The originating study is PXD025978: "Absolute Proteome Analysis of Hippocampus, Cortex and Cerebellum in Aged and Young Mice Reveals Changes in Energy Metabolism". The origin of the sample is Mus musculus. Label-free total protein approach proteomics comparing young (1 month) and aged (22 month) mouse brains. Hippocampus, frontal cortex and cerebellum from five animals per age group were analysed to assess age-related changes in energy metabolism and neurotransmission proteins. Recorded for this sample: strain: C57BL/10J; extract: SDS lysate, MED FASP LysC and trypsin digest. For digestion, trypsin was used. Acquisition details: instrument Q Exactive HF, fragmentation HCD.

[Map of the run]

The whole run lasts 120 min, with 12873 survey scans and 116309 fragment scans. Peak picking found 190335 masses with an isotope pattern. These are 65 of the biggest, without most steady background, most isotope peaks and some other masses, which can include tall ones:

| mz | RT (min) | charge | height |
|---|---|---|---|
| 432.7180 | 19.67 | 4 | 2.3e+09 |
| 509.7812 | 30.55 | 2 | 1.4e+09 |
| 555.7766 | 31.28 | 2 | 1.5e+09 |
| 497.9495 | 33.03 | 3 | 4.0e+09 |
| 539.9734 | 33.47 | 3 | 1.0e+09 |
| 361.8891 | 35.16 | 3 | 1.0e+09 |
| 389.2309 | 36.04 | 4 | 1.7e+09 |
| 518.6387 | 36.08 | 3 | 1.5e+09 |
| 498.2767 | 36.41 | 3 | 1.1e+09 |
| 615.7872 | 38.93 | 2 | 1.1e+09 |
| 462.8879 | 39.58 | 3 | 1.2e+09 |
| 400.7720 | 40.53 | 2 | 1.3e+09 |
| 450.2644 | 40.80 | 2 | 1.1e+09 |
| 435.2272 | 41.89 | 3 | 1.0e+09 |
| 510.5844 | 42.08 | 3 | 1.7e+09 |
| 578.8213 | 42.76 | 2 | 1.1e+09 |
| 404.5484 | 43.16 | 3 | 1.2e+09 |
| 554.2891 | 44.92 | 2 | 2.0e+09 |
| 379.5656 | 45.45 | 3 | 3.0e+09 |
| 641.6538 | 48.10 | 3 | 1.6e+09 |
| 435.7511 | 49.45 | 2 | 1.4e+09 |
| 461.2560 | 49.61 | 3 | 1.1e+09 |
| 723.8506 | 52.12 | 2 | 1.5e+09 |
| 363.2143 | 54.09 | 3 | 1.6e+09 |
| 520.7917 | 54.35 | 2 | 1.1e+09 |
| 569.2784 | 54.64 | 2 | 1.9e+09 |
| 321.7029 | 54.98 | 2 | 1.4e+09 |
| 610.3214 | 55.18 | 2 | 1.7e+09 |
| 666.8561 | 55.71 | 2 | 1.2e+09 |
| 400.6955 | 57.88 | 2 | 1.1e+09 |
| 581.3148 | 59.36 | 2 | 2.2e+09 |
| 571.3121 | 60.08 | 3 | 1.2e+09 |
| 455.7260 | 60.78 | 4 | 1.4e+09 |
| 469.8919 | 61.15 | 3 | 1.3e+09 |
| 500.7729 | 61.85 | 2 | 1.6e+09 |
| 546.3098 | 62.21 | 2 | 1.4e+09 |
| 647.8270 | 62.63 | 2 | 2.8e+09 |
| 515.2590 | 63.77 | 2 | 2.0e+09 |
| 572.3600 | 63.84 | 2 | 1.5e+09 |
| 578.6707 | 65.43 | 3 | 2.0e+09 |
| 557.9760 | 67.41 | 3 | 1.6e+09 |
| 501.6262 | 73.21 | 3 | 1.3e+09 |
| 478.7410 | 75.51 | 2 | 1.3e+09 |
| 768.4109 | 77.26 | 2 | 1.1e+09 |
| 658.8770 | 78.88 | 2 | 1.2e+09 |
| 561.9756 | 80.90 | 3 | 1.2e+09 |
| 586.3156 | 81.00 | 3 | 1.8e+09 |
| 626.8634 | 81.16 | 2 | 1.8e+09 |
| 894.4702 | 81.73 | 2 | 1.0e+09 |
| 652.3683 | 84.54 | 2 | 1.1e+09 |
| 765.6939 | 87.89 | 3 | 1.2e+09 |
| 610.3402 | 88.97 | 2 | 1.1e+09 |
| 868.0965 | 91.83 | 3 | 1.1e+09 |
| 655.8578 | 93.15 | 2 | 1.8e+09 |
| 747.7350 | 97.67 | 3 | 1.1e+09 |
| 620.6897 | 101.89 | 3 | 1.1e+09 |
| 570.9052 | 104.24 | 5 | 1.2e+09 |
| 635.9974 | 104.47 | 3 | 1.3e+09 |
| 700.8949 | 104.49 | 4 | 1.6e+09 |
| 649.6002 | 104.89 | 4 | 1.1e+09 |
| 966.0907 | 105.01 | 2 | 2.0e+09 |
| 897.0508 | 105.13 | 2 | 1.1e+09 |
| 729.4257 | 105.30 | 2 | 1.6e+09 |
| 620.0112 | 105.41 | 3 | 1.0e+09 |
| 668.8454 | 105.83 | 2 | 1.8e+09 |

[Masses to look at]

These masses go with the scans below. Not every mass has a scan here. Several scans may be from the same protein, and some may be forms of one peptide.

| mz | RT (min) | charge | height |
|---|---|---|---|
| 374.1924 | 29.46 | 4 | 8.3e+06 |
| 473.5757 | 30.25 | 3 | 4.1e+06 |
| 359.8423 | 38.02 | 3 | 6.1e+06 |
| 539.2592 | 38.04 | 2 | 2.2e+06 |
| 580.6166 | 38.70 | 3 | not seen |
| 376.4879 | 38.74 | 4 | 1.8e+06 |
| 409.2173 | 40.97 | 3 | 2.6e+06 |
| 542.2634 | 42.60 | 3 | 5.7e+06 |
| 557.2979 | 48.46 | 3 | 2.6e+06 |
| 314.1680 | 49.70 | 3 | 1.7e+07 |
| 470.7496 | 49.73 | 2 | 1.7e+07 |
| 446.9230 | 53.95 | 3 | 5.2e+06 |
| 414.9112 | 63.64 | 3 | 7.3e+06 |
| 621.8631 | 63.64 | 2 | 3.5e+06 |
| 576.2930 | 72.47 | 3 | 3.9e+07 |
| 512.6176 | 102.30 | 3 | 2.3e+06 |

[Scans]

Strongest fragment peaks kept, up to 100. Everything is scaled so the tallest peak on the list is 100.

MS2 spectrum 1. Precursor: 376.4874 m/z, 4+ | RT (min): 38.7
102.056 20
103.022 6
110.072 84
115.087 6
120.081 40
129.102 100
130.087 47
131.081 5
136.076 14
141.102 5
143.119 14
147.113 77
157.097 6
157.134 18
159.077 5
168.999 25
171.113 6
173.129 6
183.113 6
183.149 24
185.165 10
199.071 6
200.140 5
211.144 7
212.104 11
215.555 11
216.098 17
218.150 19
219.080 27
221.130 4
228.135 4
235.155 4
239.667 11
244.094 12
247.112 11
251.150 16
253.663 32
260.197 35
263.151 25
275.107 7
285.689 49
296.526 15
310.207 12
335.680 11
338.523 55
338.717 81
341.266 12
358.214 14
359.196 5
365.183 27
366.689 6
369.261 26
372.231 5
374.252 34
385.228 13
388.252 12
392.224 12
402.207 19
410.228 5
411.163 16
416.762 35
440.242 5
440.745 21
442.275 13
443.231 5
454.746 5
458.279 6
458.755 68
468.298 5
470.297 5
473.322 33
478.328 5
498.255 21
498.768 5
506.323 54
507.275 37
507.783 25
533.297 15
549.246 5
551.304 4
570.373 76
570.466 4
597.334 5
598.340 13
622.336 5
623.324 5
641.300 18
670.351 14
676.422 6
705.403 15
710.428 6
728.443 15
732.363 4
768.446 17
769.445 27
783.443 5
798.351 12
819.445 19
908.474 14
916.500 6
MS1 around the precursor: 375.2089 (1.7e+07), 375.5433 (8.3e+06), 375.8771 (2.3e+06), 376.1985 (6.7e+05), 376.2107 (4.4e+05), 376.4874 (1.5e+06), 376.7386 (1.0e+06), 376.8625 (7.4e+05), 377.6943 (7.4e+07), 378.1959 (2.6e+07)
Candidates, best first: {"RVIHLGVGTPGRIK": "confident, 99%"}
What each peak is: immonium H 110.072, b2-NH3++ 120.081, y1-H2O 129.102, y1-NH3 130.087, y1 147.113, y3-NH3++ 200.140, b4++ 253.663, y2 260.197, y5++ 285.689, b5++ 310.207, b6++ 338.717, a3 341.266, b3 369.261, precursor-NH3++++ 372.231, b7++ 388.252, b8++ 416.762, b9-H2O++ 458.279, y4 473.322, a4 478.328, b4 506.323, y5 570.373, b6 676.422, y7-H2O 710.428, y7 728.443

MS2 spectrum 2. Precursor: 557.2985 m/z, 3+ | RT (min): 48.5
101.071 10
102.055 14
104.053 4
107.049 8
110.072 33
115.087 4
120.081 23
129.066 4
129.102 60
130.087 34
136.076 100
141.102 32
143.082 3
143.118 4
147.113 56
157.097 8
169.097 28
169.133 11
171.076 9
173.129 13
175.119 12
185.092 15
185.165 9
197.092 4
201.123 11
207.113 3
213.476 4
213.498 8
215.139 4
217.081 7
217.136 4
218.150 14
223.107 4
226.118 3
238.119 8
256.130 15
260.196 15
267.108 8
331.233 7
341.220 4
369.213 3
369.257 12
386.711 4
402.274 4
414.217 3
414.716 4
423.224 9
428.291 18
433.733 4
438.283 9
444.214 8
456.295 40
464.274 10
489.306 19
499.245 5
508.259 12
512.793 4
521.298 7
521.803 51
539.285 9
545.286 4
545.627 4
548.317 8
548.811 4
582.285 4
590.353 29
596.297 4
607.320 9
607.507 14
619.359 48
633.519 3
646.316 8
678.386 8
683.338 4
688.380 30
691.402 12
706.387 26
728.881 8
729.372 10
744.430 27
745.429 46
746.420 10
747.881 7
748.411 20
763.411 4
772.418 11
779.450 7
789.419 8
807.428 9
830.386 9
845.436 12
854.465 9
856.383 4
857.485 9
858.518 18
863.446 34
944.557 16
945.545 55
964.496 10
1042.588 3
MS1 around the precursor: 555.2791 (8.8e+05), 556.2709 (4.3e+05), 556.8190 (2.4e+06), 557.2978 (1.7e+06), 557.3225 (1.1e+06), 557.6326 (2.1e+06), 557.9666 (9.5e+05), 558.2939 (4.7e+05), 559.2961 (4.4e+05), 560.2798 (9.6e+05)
Candidates, best first: {"RLVSYSTN[Deamidated]GTTSALAK": "confident, 99%"}
What each peak is: y1-H2O 129.102, y1-NH3 130.087, immonium Y 136.076, y1 147.113, y2-NH3 201.123, y2 218.150, y3 331.233, b3 369.257, y4 402.274, y9-H2O++ 423.224, b4-H2O 438.283, b4 456.295, y5 489.306, b11-H2O++ 582.285, y6 590.353, b5 619.359, b6-H2O 688.380, y7 691.402, b6 706.387, y8 748.411, b7-H2O 789.419, b7 807.428, y9-H2O 845.436, y9 863.446, y10 964.496

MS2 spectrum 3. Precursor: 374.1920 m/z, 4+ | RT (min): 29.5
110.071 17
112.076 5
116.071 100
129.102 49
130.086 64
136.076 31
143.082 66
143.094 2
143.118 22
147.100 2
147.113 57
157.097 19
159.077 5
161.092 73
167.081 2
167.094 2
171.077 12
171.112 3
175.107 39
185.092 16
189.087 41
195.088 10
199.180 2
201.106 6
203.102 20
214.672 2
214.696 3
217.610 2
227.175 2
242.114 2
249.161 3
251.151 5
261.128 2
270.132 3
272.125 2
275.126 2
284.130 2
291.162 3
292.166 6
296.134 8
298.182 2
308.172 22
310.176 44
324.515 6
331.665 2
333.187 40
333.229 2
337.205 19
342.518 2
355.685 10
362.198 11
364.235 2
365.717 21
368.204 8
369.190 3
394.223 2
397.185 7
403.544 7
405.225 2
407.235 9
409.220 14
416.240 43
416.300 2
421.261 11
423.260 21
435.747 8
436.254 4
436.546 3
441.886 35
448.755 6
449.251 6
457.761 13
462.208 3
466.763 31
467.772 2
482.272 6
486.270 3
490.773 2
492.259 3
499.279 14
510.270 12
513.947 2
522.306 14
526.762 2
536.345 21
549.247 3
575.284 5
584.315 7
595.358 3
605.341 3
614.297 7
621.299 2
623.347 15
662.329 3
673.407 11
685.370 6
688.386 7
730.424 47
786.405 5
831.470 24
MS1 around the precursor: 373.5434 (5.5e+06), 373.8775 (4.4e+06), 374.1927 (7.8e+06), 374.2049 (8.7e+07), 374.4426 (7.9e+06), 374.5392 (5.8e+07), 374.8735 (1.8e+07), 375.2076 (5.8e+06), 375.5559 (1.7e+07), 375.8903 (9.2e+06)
Candidates, best first: unknown
Several fragments fit a peptide of similar m/z: STTTGHLIYK (3+), giving y1 147.113, b2 189.087, y2 310.176, y3 423.260, y4 536.345, y5 673.407, y6 730.424, y7 831.470

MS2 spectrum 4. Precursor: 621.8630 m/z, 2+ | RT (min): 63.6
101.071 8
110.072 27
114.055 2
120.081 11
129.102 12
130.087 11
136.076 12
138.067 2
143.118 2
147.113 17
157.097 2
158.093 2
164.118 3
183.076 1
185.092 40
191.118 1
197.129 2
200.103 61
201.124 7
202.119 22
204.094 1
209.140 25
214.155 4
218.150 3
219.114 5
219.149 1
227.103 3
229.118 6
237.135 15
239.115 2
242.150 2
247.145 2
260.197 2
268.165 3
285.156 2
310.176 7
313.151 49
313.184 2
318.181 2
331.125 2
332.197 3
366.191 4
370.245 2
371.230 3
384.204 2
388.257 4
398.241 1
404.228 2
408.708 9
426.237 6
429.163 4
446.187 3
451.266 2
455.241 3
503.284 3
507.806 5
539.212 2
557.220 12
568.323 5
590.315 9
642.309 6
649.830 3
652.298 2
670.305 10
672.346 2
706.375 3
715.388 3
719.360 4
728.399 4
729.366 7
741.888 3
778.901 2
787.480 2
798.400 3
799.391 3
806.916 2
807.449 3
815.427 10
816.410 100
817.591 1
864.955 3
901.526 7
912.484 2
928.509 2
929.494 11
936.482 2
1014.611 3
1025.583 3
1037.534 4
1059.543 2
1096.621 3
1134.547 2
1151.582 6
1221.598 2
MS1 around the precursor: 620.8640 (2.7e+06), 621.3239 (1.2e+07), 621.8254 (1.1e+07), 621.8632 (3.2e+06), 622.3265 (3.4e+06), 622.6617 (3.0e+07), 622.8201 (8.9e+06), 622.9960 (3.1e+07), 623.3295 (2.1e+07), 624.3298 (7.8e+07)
Candidates, best first: {"DIINAARASLAK": "probable, 90%"}
What each peak is: y1-H2O 129.102, y1-NH3 130.087, y1 147.113, a2 201.124, y2 218.150, b2 229.118, b8-H2O++ 404.228, y9++ 451.266, y10++ 507.806, y8 787.480, b8-H2O 807.449, y9 901.526, b9 912.484, y10 1014.611, b10 1025.583, b11 1096.621
Likely also present: HVFAIFNTEQRNVYK (3+), giving b2 237.135, y2 310.176, b3 384.204, b4 455.241, b5 568.323, y8 1037.534, y9 1151.582

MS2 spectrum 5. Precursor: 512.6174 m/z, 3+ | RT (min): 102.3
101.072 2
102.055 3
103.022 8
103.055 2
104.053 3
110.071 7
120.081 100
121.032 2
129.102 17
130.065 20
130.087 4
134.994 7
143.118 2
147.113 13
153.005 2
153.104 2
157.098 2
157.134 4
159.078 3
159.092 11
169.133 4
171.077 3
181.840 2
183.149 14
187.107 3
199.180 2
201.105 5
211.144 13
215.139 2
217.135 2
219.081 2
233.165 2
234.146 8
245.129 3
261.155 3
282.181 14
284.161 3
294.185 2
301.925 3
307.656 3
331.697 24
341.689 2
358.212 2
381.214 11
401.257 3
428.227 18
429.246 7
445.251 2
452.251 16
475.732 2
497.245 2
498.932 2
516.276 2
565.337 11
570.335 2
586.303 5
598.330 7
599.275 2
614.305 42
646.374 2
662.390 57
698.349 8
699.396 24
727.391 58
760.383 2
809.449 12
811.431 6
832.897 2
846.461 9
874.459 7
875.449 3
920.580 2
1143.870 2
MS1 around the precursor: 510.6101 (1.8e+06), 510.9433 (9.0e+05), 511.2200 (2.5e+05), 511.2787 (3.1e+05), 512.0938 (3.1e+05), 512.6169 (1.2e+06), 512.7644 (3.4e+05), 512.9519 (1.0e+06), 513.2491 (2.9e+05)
Candidates, best first: {"RAAEWLFPLAFSK": "confident, 99%"}
What each peak is: immonium E 102.055, immonium F 120.081, y1-H2O 129.102, y1-NH3 130.087, y1 147.113, immonium W 159.092, PL-CO internal 183.149, PL internal 211.144, FP-CO internal 217.135, y2 234.146, FP internal 245.129, PLA internal 282.181, b5++ 307.656, y6++ 331.697, LFP internal 358.212, y3 381.214, b4 428.227, y4 452.251, y5 565.337, b5 614.305, y6 662.390, a6 699.396, b6 727.391, a7 846.461, b7 874.459

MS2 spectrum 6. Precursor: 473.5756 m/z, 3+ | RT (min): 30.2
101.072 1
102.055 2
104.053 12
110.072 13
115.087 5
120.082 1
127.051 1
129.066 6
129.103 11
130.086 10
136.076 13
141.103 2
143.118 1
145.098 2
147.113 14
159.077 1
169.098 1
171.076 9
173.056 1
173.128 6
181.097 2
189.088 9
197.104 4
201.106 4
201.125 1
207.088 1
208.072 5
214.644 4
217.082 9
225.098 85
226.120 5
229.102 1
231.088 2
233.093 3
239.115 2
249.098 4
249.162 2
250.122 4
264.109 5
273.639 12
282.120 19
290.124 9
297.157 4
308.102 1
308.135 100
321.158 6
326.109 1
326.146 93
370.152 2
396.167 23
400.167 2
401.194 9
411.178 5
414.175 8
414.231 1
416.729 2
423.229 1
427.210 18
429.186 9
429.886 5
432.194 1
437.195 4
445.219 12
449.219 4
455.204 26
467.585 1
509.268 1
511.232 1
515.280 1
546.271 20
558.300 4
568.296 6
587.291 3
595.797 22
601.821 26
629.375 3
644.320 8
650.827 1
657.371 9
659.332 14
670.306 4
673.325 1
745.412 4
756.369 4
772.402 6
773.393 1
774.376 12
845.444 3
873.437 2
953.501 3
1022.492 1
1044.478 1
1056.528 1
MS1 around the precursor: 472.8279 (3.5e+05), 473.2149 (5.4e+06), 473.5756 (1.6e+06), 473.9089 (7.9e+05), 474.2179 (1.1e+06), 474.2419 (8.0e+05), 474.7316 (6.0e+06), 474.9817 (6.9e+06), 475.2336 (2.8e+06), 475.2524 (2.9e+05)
Candidates, best first: {"TDSVRASGVPQACK": "confident, 99%"}
What each peak is: immonium Q 101.072, y1-H2O 129.103, y1-NH3 130.086, y1 147.113, a2 189.088, b2 217.082, y2-NH3 233.093, y2 250.122, y5++ 273.639, y3 321.158, y4-NH3 432.194, y4 449.219, y5 546.271, y11++ 558.300, y12++ 601.821, y13++ 659.332, b8-H2O 756.369, b8 774.376, a9 845.444, b9 873.437

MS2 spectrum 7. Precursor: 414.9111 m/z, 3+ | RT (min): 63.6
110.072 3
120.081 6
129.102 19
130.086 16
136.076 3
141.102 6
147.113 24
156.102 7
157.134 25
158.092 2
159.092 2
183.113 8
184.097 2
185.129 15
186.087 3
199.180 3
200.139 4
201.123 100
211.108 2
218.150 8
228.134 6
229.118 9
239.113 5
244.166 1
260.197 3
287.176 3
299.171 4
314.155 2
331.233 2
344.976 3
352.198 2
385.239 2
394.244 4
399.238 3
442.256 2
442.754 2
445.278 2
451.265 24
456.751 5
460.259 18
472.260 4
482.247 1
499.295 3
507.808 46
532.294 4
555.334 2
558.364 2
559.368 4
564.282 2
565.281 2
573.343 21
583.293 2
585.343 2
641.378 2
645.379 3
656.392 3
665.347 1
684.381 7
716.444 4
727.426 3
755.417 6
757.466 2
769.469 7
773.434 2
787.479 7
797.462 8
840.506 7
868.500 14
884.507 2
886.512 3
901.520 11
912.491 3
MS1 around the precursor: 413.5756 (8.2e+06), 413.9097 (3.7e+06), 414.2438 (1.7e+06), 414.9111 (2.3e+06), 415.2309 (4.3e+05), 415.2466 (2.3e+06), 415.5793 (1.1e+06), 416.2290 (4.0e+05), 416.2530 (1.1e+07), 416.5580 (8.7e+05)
Same neutral mass as scan 4, at another charge and at about the same time. Shared peaks include that scan's b2, b9, y1, y2, y8, y9, y9++ and y10++.
Candidates, best first: {"DIINAARASLAK": "confident, 99%"}
What each peak is: y1-H2O 129.102, y1-NH3 130.086, y1 147.113, LA-CO internal 157.134, NA-CO internal 158.092, LA internal 185.129, NA internal 186.087, y2-H2O 200.139, a2 201.123, b2-H2O 211.108, y2 218.150, IN internal 228.134, b2 229.118, INA internal 299.171, y3 331.233, y8-H2O++ 385.239, y8++ 394.244, y9-H2O++ 442.256, y9-NH3++ 442.754, y9++ 451.265, b9++ 456.751, y10-NH3++ 499.295, y10++ 507.808, y7 716.444, y8-H2O 769.469, y8 787.479, y9-NH3 884.507, y9 901.520, b9 912.491

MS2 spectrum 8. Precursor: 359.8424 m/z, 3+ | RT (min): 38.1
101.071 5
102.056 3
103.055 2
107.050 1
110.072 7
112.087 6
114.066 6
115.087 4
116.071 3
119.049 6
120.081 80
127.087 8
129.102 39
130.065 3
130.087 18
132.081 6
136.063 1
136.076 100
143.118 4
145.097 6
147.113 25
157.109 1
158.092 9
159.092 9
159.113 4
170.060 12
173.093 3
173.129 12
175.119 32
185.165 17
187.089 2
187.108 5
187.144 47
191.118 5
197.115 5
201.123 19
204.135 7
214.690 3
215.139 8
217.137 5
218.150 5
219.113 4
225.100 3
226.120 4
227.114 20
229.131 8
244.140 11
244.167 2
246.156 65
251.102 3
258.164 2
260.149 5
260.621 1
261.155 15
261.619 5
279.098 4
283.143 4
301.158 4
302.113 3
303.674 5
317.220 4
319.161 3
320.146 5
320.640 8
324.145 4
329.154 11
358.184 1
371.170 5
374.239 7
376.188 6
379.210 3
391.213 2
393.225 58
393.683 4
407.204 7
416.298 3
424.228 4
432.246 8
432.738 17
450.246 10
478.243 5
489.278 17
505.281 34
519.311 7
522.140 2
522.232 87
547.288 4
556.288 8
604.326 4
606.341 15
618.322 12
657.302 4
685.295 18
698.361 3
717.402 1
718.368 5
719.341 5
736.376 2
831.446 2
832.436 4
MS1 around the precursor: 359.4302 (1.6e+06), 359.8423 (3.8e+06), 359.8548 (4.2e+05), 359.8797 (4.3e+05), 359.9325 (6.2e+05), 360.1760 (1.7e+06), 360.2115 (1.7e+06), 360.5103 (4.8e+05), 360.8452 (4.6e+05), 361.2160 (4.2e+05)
Candidates, best first: {"SRYDYFAR": "confident, 99%"}
What each peak is: immonium R-NH3 112.087, immonium F 120.081, immonium Y 136.076, y1-H2O 157.109, y1-NH3 158.092, y1 175.119, FA-CO internal 191.118, y3++ 197.115, FA internal 219.113, b2-NH3 227.114, y2-NH3 229.131, b2 244.140, y2 246.156, YD-CO internal 251.102, b4++ 261.619, YD internal 279.098, a3 379.210, y3 393.225, b3 407.204, b4 522.232, y4 556.288, a5 657.302, b5 685.295

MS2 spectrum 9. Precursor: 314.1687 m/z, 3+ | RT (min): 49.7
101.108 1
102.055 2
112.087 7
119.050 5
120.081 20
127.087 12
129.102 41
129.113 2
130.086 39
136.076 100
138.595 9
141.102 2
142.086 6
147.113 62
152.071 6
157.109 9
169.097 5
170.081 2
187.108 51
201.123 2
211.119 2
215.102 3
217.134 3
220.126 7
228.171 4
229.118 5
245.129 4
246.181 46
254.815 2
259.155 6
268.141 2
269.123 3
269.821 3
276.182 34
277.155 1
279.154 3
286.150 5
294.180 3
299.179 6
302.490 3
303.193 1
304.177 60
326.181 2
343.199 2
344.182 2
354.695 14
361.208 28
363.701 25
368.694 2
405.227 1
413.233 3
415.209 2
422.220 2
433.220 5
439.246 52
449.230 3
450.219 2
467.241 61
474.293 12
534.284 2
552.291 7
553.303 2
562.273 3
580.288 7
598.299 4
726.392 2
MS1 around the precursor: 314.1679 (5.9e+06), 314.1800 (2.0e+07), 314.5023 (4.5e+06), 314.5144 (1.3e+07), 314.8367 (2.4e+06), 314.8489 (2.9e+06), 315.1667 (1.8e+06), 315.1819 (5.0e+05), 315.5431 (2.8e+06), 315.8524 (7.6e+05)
Candidates, best first: {"DVERFFK": "confident, 98%"}
What each peak is: immonium K 101.108, immonium E 102.055, immonium R-NH3 112.087, immonium F 120.081, y1-H2O 129.102, immonium R 129.113, y1-NH3 130.086, y1 147.113, a2 187.108, b2 215.102, y2-NH3 277.155, y2 294.180, y4++ 299.179, y5-H2O++ 354.695, y5++ 363.701, y6++ 413.233, ERF-H2O internal 415.209, ERF internal 433.220, ERFF internal 580.288, y5 726.392

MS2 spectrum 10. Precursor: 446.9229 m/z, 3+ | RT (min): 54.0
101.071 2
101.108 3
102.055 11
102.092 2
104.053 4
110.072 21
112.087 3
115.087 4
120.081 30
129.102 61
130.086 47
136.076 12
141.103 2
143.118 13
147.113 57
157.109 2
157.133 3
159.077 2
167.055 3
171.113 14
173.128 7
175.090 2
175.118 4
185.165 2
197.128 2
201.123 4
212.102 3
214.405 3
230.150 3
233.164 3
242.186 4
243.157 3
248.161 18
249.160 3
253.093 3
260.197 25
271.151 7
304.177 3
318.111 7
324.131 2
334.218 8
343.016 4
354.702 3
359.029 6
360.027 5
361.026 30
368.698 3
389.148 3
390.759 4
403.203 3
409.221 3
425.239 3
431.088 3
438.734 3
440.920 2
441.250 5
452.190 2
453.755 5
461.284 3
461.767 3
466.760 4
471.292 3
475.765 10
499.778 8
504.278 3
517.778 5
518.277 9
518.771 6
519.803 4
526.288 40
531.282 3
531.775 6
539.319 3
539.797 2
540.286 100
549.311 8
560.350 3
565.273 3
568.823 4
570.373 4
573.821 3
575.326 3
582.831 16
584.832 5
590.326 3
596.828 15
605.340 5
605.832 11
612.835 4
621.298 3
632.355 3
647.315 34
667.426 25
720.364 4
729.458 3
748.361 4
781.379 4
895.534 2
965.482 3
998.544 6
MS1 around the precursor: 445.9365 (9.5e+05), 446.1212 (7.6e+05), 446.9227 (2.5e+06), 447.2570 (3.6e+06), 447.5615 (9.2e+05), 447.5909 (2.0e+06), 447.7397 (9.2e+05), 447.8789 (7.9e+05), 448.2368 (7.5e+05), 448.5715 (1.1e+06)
Candidates, best first: {"RFFRELTELK": "confident, 99%"}
What each peak is: immonium K 101.108, immonium E 102.055, immonium R-NH3 112.087, immonium F 120.081, y1-H2O 129.102, y1-NH3 130.086, y1 147.113, y2-H2O 242.186, y2 260.197, b2 304.177, b5++ 368.698, b6++ 425.239, precursor-H2O+++ 440.920, precursor-NH3+++ 441.250, b7-H2O++ 466.760, b7++ 475.765, b8-H2O++ 531.282, b8-NH3++ 531.775, b8++ 540.286, b4-NH3 590.326, b9++ 596.828

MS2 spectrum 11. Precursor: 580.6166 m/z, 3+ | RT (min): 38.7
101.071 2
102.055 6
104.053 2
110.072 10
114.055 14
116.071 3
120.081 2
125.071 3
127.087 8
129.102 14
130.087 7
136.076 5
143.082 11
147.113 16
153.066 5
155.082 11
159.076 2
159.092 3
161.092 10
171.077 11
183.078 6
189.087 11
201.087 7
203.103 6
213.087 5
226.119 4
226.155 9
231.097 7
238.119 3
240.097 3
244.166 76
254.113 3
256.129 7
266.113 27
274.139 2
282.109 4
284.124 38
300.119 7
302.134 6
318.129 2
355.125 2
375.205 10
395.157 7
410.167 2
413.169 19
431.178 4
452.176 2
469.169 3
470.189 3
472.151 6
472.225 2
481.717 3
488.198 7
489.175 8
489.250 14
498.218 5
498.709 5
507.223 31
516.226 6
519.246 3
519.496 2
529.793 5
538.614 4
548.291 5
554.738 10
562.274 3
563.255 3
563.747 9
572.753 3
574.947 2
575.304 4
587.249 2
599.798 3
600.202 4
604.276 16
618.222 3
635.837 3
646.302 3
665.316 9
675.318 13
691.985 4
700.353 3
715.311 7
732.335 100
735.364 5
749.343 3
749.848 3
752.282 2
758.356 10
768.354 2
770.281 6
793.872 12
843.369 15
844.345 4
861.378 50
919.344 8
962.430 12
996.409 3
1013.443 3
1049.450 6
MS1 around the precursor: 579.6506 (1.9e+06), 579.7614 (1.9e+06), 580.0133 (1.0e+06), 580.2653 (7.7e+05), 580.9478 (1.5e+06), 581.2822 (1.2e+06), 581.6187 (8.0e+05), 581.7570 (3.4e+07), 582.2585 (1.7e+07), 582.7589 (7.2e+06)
Candidates, best first: unknown

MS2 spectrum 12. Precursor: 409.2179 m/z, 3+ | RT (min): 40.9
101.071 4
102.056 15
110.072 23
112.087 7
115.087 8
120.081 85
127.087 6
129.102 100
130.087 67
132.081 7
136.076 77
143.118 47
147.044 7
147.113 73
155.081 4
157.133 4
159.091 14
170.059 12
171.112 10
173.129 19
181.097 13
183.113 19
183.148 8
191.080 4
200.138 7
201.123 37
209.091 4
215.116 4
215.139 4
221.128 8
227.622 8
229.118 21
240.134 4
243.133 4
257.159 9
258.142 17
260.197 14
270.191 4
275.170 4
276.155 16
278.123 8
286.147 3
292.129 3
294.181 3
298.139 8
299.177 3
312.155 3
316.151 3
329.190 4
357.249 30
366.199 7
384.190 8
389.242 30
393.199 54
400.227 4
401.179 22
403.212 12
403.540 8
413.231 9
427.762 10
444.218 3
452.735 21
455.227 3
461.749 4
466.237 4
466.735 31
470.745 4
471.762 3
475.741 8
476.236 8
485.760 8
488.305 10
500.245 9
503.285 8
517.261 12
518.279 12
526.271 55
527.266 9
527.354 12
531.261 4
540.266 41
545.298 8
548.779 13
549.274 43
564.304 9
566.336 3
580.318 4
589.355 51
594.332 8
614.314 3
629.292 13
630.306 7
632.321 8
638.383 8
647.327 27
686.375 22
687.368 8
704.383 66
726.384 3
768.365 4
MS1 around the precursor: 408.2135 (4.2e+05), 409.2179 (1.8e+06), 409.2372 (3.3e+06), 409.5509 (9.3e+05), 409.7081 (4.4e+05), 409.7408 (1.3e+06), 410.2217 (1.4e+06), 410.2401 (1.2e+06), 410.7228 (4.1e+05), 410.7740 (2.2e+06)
Compared with scan 9, the neutral mass is about 285.15 Da heavier. The peaks in common include scan 9's y1, y2, y4++, y5 and y6++. Shifted by that mass: scan 9's b2 to 500.245 (b4 here).
Candidates, best first: {"ERDVERFFK": "confident, 99%"}
What each peak is: a1 102.056, immonium R-NH3 112.087, immonium F 120.081, y1-H2O 129.102, y1-NH3 130.087, y1 147.113, y3++ 221.128, b2 286.147, y2 294.181, y4++ 299.177, y8+++ 366.199, b6-H2O++ 384.190, b6++ 393.199, b3 401.179, precursor-H2O+++ 403.212, precursor-NH3+++ 403.540, y6++ 413.231, y7-H2O++ 461.749, b7++ 466.735, y7++ 470.745, b4 500.245, b8-H2O++ 531.261, b8++ 540.266, y4-NH3 580.318, b5 629.292, y5 726.384, b6-NH3 768.365

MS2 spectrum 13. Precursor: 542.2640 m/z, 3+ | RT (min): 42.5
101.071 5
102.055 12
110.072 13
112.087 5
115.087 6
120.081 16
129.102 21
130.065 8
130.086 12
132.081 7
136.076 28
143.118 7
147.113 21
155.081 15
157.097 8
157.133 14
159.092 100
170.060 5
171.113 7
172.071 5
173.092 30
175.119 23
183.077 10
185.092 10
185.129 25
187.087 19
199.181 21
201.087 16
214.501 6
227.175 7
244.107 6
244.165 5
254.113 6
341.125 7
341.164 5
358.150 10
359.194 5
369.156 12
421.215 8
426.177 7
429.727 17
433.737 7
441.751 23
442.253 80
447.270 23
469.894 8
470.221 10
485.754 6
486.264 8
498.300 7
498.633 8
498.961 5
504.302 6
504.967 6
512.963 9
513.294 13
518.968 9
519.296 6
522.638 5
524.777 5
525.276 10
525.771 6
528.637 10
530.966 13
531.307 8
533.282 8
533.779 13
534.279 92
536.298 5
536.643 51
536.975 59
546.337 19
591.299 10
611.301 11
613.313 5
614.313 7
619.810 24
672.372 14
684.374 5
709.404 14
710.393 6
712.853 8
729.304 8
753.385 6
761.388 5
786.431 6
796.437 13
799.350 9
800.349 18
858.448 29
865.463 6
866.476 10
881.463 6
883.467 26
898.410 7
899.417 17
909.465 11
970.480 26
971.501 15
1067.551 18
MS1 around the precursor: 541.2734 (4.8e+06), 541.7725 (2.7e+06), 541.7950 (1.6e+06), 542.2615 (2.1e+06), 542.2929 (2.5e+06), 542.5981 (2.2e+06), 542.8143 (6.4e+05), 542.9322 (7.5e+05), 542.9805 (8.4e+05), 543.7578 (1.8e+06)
Candidates, best first: {"EAWGNPSSSYVSGRK": "confident, 99%"}
What each peak is: a1 102.055, immonium R-NH3 112.087, y1-H2O 129.102, y1-NH3 130.086, immonium Y 136.076, y1 147.113, immonium W 159.092, a2 173.092, b2-H2O 183.077, b2 201.087, WGN internal 358.150, b3-H2O 369.156, b4-H2O 426.177, y4 447.270, y9++ 485.754, y10-H2O++ 525.276, y10-NH3++ 525.771, y10++ 534.279, y5 546.337, y11++ 591.299, y12-NH3++ 611.301, y12++ 619.810, y6 709.404, y13++ 712.853, y7 796.437, y8-H2O 865.463, y8 883.467, y10 1067.551

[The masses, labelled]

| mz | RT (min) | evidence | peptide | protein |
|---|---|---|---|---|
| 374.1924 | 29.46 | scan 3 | not assigned | - |
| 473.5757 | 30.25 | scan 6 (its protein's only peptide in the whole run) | TDSVRASGVPQACK | Ifitm10 (rests on one peptide) |
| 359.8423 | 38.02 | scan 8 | SRYDYFAR | Grm2 (or a close relative) |
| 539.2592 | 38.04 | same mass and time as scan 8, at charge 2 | SRYDYFAR | Grm2 (or a close relative) |
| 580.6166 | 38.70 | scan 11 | not assigned | - |
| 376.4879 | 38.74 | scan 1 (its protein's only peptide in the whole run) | RVIHLGVGTPGRIK | Cmss1 (rests on one peptide) |
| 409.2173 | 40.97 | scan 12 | ERDVERFFK | Srsf4 |
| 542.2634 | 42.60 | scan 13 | EAWGNPSSSYVSGRK | Scly |
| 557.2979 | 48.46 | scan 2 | RLVSYSTN[Deamidated]GTTSALAK | Sarm1 |
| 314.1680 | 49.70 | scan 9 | DVERFFK | Srsf4 (or a close relative) |
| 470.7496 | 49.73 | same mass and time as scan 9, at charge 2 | DVERFFK | Srsf4 (or a close relative) |
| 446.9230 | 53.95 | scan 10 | RFFRELTELK | Sarm1 |
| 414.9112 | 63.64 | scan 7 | DIINAARASLAK | Scly |
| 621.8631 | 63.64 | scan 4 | DIINAARASLAK | Scly |
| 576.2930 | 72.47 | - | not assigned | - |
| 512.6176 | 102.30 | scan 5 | RAAEWLFPLAFSK | Sarm1 |

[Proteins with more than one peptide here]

- Scans 2, 5 and 10: 3 peptides of NAD(+) hydrolase SARM1 (Sarm1, Q6PDS3). These scans cover residues 249-261, 376-391 and 465-474 of its 724 residues.
- Scans 4, 7 and 13: 2 peptides of Selenocysteine lyase (Scly, Q9JLI6). These scans cover residues 44-58 and 61-72 of its 432 residues.
- Scans 9 and 12: 2 peptides of Serine/arginine-rich splicing factor 4 (Srsf4, Q8VE97). These scans cover residues 15-23 of its 489 residues. 1 of the peptides could also come from a close relative.